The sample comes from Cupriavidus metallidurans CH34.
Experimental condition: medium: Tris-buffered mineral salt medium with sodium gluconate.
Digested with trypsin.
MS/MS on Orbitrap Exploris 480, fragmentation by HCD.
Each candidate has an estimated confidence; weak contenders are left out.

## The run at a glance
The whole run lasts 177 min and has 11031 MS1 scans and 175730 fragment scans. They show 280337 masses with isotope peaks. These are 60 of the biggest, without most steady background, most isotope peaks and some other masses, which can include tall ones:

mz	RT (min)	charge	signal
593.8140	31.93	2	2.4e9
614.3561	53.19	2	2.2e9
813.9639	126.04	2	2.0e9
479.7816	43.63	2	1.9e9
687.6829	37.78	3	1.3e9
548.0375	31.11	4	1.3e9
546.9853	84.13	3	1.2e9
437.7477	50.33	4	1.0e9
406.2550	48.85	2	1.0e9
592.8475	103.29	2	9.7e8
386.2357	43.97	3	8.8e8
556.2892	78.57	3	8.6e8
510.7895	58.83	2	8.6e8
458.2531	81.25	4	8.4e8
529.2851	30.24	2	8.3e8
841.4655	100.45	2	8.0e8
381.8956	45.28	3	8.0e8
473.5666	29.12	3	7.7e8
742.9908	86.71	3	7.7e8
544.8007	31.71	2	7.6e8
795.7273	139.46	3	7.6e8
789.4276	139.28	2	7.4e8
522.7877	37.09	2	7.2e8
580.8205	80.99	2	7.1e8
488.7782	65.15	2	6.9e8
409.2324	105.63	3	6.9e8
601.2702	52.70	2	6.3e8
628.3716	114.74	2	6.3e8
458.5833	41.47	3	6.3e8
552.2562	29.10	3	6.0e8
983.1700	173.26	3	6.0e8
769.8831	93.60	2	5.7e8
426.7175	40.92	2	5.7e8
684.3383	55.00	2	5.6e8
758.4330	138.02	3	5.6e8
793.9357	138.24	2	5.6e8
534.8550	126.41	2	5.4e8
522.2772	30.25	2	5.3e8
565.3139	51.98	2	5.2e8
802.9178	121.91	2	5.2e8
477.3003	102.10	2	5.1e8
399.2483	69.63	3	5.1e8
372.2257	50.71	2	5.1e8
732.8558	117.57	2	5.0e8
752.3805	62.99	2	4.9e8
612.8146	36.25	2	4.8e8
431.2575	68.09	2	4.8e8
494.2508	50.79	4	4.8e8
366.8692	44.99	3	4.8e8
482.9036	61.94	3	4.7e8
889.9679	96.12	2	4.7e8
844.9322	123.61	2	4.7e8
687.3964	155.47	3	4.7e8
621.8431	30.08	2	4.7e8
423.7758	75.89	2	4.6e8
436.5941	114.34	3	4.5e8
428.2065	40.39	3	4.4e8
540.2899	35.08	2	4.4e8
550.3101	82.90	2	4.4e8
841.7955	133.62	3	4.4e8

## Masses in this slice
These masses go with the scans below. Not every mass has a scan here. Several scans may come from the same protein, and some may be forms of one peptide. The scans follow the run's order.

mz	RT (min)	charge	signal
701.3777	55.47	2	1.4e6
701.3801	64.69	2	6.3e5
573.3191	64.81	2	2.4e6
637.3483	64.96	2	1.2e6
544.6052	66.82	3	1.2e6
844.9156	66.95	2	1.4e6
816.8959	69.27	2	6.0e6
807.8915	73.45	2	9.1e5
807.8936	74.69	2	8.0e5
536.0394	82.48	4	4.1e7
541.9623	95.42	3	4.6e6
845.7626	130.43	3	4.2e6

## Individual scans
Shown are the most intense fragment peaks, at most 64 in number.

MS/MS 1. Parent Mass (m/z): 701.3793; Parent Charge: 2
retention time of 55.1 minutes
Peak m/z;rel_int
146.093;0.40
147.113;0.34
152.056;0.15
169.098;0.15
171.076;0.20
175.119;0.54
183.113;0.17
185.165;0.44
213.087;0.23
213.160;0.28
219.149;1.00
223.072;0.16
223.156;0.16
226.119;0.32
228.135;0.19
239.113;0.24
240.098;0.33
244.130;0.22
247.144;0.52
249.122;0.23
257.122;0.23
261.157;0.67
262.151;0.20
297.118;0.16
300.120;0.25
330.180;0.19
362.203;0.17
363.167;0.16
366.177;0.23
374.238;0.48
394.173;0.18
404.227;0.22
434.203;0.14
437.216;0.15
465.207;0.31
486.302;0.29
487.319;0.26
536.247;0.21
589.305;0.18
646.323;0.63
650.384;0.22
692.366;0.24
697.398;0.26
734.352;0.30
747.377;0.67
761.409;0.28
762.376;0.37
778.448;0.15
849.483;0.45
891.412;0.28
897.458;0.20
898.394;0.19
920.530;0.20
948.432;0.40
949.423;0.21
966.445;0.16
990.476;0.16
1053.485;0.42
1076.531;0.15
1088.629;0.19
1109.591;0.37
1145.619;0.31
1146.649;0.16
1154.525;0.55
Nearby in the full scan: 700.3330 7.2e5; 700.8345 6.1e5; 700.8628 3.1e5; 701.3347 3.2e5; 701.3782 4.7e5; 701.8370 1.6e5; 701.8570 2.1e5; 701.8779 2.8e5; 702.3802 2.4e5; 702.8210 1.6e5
Sequence: QQGPAAAQYIINK [high]
Protein: Leucine/isoleucine/valine transporter subunit, periplasmic-binding component of ABC superfamily (livK1, Q1LKG9)
Annotated peaks:
- y1+, 147.113
- y2+, 261.157
- y3+, 374.238
- y4+, 487.319
- y5+, 650.384
- y6+, 778.448
- y7+, 849.483
- y8+, 920.530
- y10+, 1088.629
- y11+, 1145.619
- b2+, 257.122
- y2-NH3+, 244.130
- y6-NH3+, 761.409
- b2-H2O+, 239.113
- b2-NH3+, 240.098
- b3-NH3+, 297.118
- b4-NH3+, 394.173
- b5-NH3+, 465.207
- b6-NH3+, 536.247
- b8-H2O+, 734.352
- b9-NH3+, 898.394
- parent-H2O++, 692.366
- int(GPA), 226.119
- int(AQY), 363.167
- int(AAQY), 434.203

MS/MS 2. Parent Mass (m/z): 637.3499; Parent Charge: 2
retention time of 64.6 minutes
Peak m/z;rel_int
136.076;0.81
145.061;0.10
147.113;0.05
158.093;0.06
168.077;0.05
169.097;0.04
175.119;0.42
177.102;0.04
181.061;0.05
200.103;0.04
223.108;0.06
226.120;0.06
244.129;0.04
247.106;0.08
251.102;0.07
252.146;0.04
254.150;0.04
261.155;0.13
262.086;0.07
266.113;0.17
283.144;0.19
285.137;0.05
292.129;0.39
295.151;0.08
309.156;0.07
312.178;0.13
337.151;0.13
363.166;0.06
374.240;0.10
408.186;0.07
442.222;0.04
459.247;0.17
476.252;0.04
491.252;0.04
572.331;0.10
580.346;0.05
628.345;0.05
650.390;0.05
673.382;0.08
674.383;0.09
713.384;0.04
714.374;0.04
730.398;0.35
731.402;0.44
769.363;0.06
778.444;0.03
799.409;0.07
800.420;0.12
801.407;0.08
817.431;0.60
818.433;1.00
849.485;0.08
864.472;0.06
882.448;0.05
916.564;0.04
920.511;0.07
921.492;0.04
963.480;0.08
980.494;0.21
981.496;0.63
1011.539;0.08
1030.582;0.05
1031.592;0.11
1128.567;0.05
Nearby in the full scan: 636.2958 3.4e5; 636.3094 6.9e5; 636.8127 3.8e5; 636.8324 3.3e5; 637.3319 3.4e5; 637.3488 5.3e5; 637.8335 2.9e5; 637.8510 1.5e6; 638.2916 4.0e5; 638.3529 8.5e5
Relative to scan 1, this peptide measures about 128.06 Da lighter. Recurring here: that scan's y1+, y2+, y3+, y5+, y6+, y7+ and y8+.
Sequence: QGPAAAQYIINK [high]
Protein: Leucine/isoleucine/valine transporter subunit, periplasmic-binding component of ABC superfamily (livK1, Q1LKG9)
Annotated peaks:
- y1+, 147.113
- y2+, 261.155
- y3+, 374.240
- y5+, 650.390
- y6+, 778.444
- y7+, 849.485
- y8+, 920.511
- b3+, 283.144
- y2-NH3+, 244.129
- b2-H2O+, 168.077
- b3-NH3+, 266.113
- b4-NH3+, 337.151
- b5-NH3+, 408.186
- b8-H2O+, 769.363
- b9-H2O+, 882.448
- a2+, 158.093
- parent-H2O++, 628.345
- int(GPA), 226.120
- int(AQY), 363.166
- int(AQYI), 476.252
- Y immonium, 136.076

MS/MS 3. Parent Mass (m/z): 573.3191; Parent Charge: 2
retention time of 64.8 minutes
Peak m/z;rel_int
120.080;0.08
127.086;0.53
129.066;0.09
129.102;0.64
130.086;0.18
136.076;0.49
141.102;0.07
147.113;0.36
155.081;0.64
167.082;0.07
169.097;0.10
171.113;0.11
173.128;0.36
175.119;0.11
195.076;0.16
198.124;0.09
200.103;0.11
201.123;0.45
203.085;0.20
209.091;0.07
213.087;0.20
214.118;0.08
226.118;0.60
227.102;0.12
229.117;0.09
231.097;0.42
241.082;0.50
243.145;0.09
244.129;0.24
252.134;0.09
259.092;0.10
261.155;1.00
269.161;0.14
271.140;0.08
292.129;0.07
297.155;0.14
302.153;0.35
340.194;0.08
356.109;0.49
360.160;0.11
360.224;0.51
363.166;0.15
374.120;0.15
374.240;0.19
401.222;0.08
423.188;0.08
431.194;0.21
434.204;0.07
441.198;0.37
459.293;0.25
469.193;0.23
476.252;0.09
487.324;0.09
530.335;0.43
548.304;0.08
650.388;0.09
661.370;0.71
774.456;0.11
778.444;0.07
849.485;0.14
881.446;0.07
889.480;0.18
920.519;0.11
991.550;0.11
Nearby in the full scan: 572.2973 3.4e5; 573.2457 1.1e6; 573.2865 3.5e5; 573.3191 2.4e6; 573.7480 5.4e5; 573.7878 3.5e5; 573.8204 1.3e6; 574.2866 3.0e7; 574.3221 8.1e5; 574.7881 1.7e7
Against scan 2, the neutral mass is about 128.06 Da lighter. Recurring here: that scan's y1+, y2+, y3+, y5+, y6+, y7+ and y8+. Shifted by that mass: scan 2's b3+ to 155.081 (b2+ here).
Sequence: GPAAAQYIINK [high]
Protein: Leucine/isoleucine/valine transporter subunit, periplasmic-binding component of ABC superfamily (livK1, Q1LKG9)
Annotated peaks:
- y1+, 147.113
- y2+, 261.155
- y3+, 374.240
- y4+, 487.324
- y5+, 650.388
- y6+, 778.444
- y7+, 849.485
- y8+, 920.519
- y9+, 991.550
- b2+, 155.081
- b3+, 226.118
- b4+, 297.155
- y1-H2O+, 129.102
- y1-NH3+, 130.086
- y2-H2O+, 243.145
- y2-NH3+, 244.129
- a2+, 127.086
- a3+, 198.124
- a4+, 269.161
- int(AAA), 214.118
- int(AAQ), 271.140
- int(AQY), 363.166
- int(AAQY), 434.204
- int(AQYI), 476.252
- Y immonium, 136.076

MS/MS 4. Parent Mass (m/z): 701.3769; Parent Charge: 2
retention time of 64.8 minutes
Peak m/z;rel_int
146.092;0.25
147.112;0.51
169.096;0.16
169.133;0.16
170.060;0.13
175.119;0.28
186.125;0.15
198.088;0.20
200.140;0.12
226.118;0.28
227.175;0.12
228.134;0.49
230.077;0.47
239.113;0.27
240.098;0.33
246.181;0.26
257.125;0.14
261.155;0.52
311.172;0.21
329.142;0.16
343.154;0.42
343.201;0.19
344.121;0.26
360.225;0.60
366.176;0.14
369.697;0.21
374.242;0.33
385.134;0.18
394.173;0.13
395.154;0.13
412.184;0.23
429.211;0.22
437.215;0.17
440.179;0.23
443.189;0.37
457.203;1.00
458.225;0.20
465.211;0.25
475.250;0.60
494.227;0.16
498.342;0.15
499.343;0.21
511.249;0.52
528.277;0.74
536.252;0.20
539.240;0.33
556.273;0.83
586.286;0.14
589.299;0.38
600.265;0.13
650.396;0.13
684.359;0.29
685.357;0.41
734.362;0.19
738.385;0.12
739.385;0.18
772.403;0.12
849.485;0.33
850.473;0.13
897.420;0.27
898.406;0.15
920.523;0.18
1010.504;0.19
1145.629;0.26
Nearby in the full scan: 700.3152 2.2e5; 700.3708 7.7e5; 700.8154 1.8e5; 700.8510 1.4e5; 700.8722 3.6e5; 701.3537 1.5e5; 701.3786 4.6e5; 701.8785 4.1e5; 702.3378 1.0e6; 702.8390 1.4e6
The same precursor as scan 1, but 10 min later. Recurring here: scan 1's b2+, y1+, y2+, y3+, y5+, y7+, y8+ and y11+.
Sequence: QQGPAAAQYIINK [high]
Protein: Leucine/isoleucine/valine transporter subunit, periplasmic-binding component of ABC superfamily (livK1, Q1LKG9)
Annotated peaks:
- y1+, 147.112
- y2+, 261.155
- y3+, 374.242
- y5+, 650.396
- y7+, 849.485
- y8+, 920.523
- y11+, 1145.629
- b2+, 257.125
- b2-H2O+, 239.113
- b2-NH3+, 240.098
- b4-NH3+, 394.173
- b5-NH3+, 465.211
- b6-NH3+, 536.252
- b8-H2O+, 734.362
- b9-H2O+, 897.420
- b9-NH3+, 898.406
- b10-H2O+, 1010.504
- int(GPA), 226.118
- int(PAAA), 311.172

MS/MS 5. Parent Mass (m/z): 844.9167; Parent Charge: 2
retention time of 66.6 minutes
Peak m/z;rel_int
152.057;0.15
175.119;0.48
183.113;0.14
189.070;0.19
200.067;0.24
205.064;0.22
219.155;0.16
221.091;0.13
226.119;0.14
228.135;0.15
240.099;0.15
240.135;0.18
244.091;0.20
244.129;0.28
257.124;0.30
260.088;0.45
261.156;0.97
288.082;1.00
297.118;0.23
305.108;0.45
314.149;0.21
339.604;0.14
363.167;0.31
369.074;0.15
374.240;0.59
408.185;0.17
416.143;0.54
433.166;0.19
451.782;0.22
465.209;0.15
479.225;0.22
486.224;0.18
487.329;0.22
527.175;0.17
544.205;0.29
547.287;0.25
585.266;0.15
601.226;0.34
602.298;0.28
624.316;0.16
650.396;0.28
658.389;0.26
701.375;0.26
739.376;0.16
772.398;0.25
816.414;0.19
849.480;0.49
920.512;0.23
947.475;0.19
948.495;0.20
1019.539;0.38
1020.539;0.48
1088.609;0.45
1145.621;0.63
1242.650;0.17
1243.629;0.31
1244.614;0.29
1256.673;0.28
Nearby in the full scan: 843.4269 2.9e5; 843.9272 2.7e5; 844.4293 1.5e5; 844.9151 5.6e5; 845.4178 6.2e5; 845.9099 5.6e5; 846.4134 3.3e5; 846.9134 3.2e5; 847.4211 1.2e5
Against scan 1, this peptide measures about 287.07 Da heavier. Recurring here: scan 1's y2+, y3+, y4+, y5+, y7+, y8+, y10+ and y11+. Moved by the same mass: that scan's b2+ to 544.205 (b4+ here).
Sequence: (+57.02)-DDQQGPAAAQYIINK [low]; DD(+57.02)QQGPAAAQYIINK [very low]; D(+57.02)DQQGPAAAQYIINK [very low]
Protein: Leucine/isoleucine/valine transporter subunit, periplasmic-binding component of ABC superfamily (livK1, Q1LKG9), if the peptide is right
Annotated peaks (top candidate):
- y2+, 261.156
- y3+, 374.240
- y4+, 487.329
- y5+, 650.396
- y7+, 849.480
- y8+, 920.512
- y10+, 1088.609
- y11+, 1145.621
- y13++, 701.375
- b2+, 288.082
- b3+, 416.143
- b4+, 544.205
- b5+, 601.226
- y2-NH3+, 244.129
- y12-NH3+, 1256.673
- b4-NH3+, 527.175
- a2+, 260.088
- int(GPA), 226.119
- int(IN), 228.135
- int(PAA), 240.135
- int(DQ), 244.091
- int(QQ), 257.124
- int(QQG), 314.149
- int(AQY), 363.167
- int(PAAAQY), 602.298

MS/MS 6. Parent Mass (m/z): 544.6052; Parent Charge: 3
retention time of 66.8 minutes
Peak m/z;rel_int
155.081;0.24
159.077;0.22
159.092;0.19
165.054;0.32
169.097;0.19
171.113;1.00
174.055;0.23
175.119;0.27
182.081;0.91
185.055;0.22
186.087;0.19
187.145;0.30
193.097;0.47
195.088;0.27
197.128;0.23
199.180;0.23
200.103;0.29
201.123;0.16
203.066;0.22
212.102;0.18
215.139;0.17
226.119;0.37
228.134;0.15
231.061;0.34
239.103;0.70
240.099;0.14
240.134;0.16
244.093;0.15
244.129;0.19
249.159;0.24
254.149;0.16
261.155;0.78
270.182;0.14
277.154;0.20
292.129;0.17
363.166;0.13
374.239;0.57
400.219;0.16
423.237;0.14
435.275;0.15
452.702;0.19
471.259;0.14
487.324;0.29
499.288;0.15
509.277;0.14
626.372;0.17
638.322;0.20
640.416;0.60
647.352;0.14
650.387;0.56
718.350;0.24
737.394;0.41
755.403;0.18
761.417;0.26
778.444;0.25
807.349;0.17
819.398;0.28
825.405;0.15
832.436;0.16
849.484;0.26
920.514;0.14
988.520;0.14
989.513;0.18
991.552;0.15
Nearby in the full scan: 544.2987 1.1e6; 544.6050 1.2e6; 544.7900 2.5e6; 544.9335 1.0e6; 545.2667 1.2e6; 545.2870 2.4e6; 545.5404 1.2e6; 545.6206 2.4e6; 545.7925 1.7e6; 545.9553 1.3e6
Relative to scan 1, this peptide measures about 230.05 Da heavier. The peaks in common include that scan's y2+, y3+, y4+, y5+, y6+, y7+ and y8+.
Sequence: DDQQGPAAAQYIINK [high]
Protein: Leucine/isoleucine/valine transporter subunit, periplasmic-binding component of ABC superfamily (livK1, Q1LKG9)
Annotated peaks:
- y2+, 261.155
- y3+, 374.239
- y4+, 487.324
- y5+, 650.387
- y6+, 778.444
- y7+, 849.484
- y8+, 920.514
- y9+, 991.552
- b2+, 231.061
- y2-NH3+, 244.129
- y6-NH3+, 761.417
- a2+, 203.066
- int(GPA), 226.119
- int(PAA), 240.134
- int(AQY), 363.166

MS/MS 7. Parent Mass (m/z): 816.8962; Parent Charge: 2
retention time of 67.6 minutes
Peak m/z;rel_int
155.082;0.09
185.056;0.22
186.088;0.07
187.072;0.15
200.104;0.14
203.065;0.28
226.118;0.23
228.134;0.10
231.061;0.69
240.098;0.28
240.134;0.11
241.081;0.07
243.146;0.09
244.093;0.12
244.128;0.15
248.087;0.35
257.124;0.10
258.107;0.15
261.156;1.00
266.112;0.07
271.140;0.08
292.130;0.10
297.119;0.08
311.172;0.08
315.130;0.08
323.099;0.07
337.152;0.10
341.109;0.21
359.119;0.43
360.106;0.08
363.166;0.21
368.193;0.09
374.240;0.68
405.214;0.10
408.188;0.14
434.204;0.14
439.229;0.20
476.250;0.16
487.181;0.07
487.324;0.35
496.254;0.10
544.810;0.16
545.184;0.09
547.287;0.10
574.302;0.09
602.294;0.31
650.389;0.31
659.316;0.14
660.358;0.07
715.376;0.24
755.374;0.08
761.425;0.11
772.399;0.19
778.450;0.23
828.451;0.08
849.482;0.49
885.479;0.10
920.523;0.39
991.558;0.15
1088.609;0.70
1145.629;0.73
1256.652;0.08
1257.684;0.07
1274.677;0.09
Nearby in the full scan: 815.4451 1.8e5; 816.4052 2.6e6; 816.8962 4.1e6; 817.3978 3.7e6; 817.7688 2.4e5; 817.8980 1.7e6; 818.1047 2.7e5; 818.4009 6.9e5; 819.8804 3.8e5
Relative to scan 6, this peptide measures about 0.98 Da heavier. Recurring here: scan 6's y2+, y3+, y4+, y5+, y6+, y7+, y8+ and y9+.
Sequence: DDQQ(+0.98)GPAAAQYIINK [high]
Protein: Leucine/isoleucine/valine transporter subunit, periplasmic-binding component of ABC superfamily (livK1, Q1LKG9)
Annotated peaks:
- y2+, 261.156
- y3+, 374.240
- y4+, 487.324
- y5+, 650.389
- y6+, 778.450
- y7+, 849.482
- y8+, 920.523
- y9+, 991.558
- y10+, 1088.609
- y10++, 544.810
- y11+, 1145.629
- y12+, 1274.677
- b2+, 231.061
- b3+, 359.119
- b5+, 545.184
- y2-H2O+, 243.146
- y2-NH3+, 244.128
- y6-NH3+, 761.425
- b3-H2O+, 341.109
- a2+, 203.065
- int(GP), 155.082
- int(Q(+0.98)G), 187.072
- int(AQ), 200.104
- int(GPA), 226.118
- int(IN), 228.134
- int(PAA), 240.134
- int(DQ), 244.093
- int(QQ(+0.98)), 258.107
- int(AAQ), 271.140
- int(QY), 292.130
- int(PAAA), 311.172
- int(QQ(+0.98)G), 315.130
- int(AQY), 363.166
- int(QYI), 405.214
- int(AAQY), 434.204
- int(PAAAQ), 439.229
- int(AQYI), 476.250
- int(PAAAQY), 602.294

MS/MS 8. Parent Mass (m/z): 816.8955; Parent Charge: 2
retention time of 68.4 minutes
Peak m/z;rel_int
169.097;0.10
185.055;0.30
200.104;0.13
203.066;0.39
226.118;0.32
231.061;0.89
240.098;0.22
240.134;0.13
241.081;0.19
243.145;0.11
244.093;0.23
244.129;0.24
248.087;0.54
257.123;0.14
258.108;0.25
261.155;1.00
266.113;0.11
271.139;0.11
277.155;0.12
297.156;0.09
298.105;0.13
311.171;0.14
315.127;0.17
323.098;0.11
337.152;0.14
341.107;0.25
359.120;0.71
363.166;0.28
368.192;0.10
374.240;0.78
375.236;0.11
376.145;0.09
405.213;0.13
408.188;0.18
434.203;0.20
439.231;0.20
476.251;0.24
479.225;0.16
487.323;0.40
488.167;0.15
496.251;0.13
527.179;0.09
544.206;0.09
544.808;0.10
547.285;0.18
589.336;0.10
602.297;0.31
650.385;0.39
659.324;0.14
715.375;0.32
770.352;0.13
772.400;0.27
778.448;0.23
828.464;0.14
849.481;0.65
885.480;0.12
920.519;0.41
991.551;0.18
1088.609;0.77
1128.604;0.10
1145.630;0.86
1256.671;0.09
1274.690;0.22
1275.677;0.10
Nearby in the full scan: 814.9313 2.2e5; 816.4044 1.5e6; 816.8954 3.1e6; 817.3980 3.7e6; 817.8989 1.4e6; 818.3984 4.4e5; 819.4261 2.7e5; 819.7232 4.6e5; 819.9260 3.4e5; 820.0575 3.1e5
The same precursor as scan 7. Shared peaks include scan 7's y5+, y6+, y7+, y8+, y9+, y10+, y10++ and y11+.
Sequence: DDQQ(+0.98)GPAAAQYIINK [high]
Protein: Leucine/isoleucine/valine transporter subunit, periplasmic-binding component of ABC superfamily (livK1, Q1LKG9)
Annotated peaks:
- y2+, 261.155
- y3+, 374.240
- y4+, 487.323
- y5+, 650.385
- y6+, 778.448
- y7+, 849.481
- y8+, 920.519
- y9+, 991.551
- y10+, 1088.609
- y10++, 544.808
- y11+, 1145.630
- b2+, 231.061
- b3+, 359.120
- b4+, 488.167
- y2-H2O+, 243.145
- y2-NH3+, 244.129
- y11-NH3+, 1128.604
- b3-H2O+, 341.107
- a2+, 203.066
- int(PA), 169.097
- int(AQ), 200.104
- int(GPA), 226.118
- int(PAA), 240.134
- int(DQ), 244.093
- int(QQ(+0.98)), 258.108
- int(AAQ), 271.139
- int(YI), 277.155
- int(GPAA), 297.156
- int(PAAA), 311.171
- int(QQ(+0.98)G), 315.127
- int(AQY), 363.166
- int(QYI), 405.213
- int(AAQY), 434.203
- int(PAAAQ), 439.231
- int(AQYI), 476.251
- int(PAAAQY), 602.297

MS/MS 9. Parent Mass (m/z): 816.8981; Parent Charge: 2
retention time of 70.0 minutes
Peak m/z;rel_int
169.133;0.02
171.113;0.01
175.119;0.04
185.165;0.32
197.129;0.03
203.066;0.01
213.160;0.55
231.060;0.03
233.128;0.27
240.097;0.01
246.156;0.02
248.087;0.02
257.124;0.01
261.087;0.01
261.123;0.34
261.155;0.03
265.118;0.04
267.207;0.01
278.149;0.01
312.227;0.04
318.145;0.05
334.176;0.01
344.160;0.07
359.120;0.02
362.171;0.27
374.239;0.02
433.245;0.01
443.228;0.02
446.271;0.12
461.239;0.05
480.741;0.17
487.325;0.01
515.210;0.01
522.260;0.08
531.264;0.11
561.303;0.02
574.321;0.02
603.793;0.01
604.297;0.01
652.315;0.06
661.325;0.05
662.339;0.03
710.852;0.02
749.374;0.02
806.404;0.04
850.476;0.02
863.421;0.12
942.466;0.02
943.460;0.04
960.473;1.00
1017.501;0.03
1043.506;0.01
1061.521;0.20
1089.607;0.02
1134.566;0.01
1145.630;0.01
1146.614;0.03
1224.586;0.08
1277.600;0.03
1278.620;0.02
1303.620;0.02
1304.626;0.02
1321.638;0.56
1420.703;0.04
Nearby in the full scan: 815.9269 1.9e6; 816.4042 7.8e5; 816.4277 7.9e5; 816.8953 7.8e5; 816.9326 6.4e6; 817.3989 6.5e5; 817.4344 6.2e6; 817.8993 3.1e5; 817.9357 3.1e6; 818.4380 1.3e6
The same precursor as scan 7, but 2 min later. A modification may sit on another residue here, which would move the fragments between the two sites. Shared peaks include scan 7's b2+, b3+, y2+, y3+ and y4+.
Sequence: DDQQGPAAAQ(+0.98)YIINK [low]
Protein: Leucine/isoleucine/valine transporter subunit, periplasmic-binding component of ABC superfamily (livK1, Q1LKG9), if the peptide is right
Annotated peaks:
- y2+, 261.155
- y3+, 374.239
- y4+, 487.325
- y7+, 850.476
- y10+, 1089.607
- y11+, 1146.614
- b2+, 231.060
- b3+, 359.120
- a2+, 203.066

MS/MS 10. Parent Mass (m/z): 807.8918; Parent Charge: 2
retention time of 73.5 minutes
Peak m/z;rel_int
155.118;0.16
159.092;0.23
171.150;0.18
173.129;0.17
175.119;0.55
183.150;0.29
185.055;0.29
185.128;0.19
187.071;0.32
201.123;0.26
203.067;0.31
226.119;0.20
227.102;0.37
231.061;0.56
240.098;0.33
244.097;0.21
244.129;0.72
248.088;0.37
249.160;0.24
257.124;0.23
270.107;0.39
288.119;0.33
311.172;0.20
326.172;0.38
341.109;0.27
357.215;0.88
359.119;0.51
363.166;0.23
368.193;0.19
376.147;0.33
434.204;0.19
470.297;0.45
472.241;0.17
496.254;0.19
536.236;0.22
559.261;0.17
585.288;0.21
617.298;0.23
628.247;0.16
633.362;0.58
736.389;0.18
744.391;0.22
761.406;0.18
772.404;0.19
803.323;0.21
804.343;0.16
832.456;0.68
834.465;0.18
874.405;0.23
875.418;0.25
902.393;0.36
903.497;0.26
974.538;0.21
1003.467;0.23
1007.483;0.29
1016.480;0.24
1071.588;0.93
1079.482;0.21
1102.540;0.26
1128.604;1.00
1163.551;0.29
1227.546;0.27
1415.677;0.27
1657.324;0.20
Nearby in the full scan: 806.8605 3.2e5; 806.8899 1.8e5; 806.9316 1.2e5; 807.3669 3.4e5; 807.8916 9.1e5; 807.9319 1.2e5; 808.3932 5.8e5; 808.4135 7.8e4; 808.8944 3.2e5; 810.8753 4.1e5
Against scan 6, the neutral mass is about 17.02 Da lighter. Recurring here: scan 6's b2+. Shifted by that mass: that scan's y2+ to 244.129, y3+ to 357.215, y4+ to 470.297, y5+ to 633.362, y7+ to 832.456.
Sequence: DDQQGPAAAQYIIN(-17.03)K [medium]
Protein: Leucine/isoleucine/valine transporter subunit, periplasmic-binding component of ABC superfamily (livK1, Q1LKG9), if the peptide is right
Annotated peaks:
- y2+, 244.129
- y3+, 357.215
- y4+, 470.297
- y5+, 633.362
- y7+, 832.456
- y8+, 903.497
- y9+, 974.538
- y10+, 1071.588
- y11+, 1128.604
- b2+, 231.061
- b3+, 359.119
- y2-H2O+, 226.119
- y2-NH3+, 227.102
- y6-NH3+, 744.391
- b3-H2O+, 341.109
- a2+, 203.067
- int(QQ), 257.124
- int(PAAA), 311.172
- int(AQY), 363.166
- int(AAQY), 434.204

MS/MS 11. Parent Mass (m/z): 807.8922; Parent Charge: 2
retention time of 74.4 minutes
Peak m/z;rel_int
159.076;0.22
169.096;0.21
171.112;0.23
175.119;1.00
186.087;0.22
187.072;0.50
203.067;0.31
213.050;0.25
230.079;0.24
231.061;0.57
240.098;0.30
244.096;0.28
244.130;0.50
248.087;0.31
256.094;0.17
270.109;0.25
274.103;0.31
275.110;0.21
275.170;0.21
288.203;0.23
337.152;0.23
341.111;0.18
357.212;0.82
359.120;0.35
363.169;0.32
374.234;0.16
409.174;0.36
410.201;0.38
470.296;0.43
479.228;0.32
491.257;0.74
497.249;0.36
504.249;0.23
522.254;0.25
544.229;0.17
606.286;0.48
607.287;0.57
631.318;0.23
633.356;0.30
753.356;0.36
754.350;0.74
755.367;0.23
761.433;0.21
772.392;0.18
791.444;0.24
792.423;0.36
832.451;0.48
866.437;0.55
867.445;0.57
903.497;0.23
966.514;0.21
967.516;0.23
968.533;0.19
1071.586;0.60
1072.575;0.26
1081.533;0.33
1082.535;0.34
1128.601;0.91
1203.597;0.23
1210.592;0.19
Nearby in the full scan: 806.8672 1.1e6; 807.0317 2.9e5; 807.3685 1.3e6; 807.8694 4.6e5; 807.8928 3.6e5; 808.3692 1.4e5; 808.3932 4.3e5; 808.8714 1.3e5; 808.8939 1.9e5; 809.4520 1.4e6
Compared with scan 6, the neutral mass is about 17.02 Da lighter. Shared peaks include scan 6's b2+. Moved by the same mass: that scan's y2+ to 244.130, y3+ to 357.212, y4+ to 470.296, y5+ to 633.356, y6+ to 761.433.
Sequence: DDQQGPAAAQYIIN(-17.03)K [medium]
Protein: Leucine/isoleucine/valine transporter subunit, periplasmic-binding component of ABC superfamily (livK1, Q1LKG9), if the peptide is right
Annotated peaks:
- y2+, 244.130
- y3+, 357.212
- y4+, 470.296
- y5+, 633.356
- y6+, 761.433
- y7+, 832.451
- y8+, 903.497
- y10+, 1071.586
- y11+, 1128.601
- b2+, 231.061
- b3+, 359.120
- b2-H2O+, 213.050
- b3-H2O+, 341.111
- a2+, 203.067

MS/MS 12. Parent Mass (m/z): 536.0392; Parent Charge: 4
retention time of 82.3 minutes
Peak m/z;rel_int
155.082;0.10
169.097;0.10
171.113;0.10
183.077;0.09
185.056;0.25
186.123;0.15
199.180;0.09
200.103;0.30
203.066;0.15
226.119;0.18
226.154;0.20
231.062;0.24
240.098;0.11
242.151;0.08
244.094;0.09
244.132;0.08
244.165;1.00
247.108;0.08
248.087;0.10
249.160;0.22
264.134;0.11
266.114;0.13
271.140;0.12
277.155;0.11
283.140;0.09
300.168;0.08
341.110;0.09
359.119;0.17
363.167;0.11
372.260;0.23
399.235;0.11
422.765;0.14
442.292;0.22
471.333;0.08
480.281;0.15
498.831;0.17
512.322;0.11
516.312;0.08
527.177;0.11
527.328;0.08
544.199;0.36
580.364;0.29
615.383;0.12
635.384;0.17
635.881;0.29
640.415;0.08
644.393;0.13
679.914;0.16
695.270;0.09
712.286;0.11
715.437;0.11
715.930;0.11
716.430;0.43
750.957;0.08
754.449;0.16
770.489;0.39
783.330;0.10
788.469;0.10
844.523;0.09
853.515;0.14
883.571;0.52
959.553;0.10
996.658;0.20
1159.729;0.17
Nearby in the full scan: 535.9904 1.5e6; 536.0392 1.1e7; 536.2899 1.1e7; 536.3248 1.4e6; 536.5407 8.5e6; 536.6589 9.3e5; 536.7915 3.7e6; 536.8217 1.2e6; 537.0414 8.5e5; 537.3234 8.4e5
Compared with scan 6, this peptide measures about 509.33 Da heavier. The peaks in common include that scan's b2+. Shifted by that mass: scan 6's y2+ to 770.489 (y6+ here), y3+ to 883.571 (y7+ here), y4+ to 996.658 (y8+ here), y5+ to 1159.729 (y9+ here).
Sequence: DDQQGPAAAQYIINK(+57.02)VKPK [medium]
Protein: Leucine/isoleucine/valine transporter subunit, periplasmic-binding component of ABC superfamily (livK1, Q1LKG9), if the peptide is right
Annotated peaks:
- y2+, 244.165
- y3+, 372.260
- y4+, 471.333
- y6+, 770.489
- y7+, 883.571
- y7++, 442.292
- y8+, 996.658
- y8++, 498.831
- y9+, 1159.729
- y9++, 580.364
- y10++, 644.393
- y11++, 679.914
- y12++, 715.437
- y13++, 750.957
- b2+, 231.062
- b3+, 359.119
- b5+, 544.199
- b7+, 712.286
- b8+, 783.330
- y2-H2O+, 226.154
- y10-NH3++, 635.881
- b3-H2O+, 341.110
- b5-NH3+, 527.177
- b7-NH3+, 695.270
- a2+, 203.066
- int(GP), 155.082
- int(PA), 169.097
- int(AQ), 200.103
- int(GPA), 226.119
- int(DQ), 244.094
- int(YI-CO), 249.160
- int(AAQ), 271.140
- int(YI), 277.155
- int(QGP), 283.140
- int(NK(+57.02)), 300.168
- int(AQY), 363.167
- int(NK(+57.02)V), 399.235
- int(INK(+57.02)V), 512.322
- int(NK(+57.02)VK), 527.328

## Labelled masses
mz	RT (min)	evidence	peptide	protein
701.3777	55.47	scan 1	QQGPAAAQYIINK	livK1
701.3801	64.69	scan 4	QQGPAAAQYIINK	livK1
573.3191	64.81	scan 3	GPAAAQYIINK	livK1
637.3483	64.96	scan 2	QGPAAAQYIINK	livK1
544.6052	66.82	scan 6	DDQQGPAAAQYIINK	livK1
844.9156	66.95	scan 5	(+57.02)-DDQQGPAAAQYIINK (uncertain)	livK1, if the peptide is right
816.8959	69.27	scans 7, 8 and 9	DDQQ(+0.98)GPAAAQYIINK	livK1
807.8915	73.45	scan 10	DDQQGPAAAQYIIN(-17.03)K (uncertain)	livK1, if the peptide is right
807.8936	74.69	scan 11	DDQQGPAAAQYIIN(-17.03)K (uncertain)	livK1, if the peptide is right
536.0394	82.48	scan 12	DDQQGPAAAQYIINK(+57.02)VKPK (uncertain)	livK1, if the peptide is right
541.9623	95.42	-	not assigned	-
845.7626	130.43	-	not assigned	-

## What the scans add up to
- Scans 1, 2, 3, 4, 6, 7 and 8: 4 peptides of Leucine/isoleucine/valine transporter subunit, periplasmic-binding component of ABC superfamily (livK1, Q1LKG9). These scans cover residues 150-164 of its 375 residues. Scans 5, 9, 10, 11 and 12 may belong here too.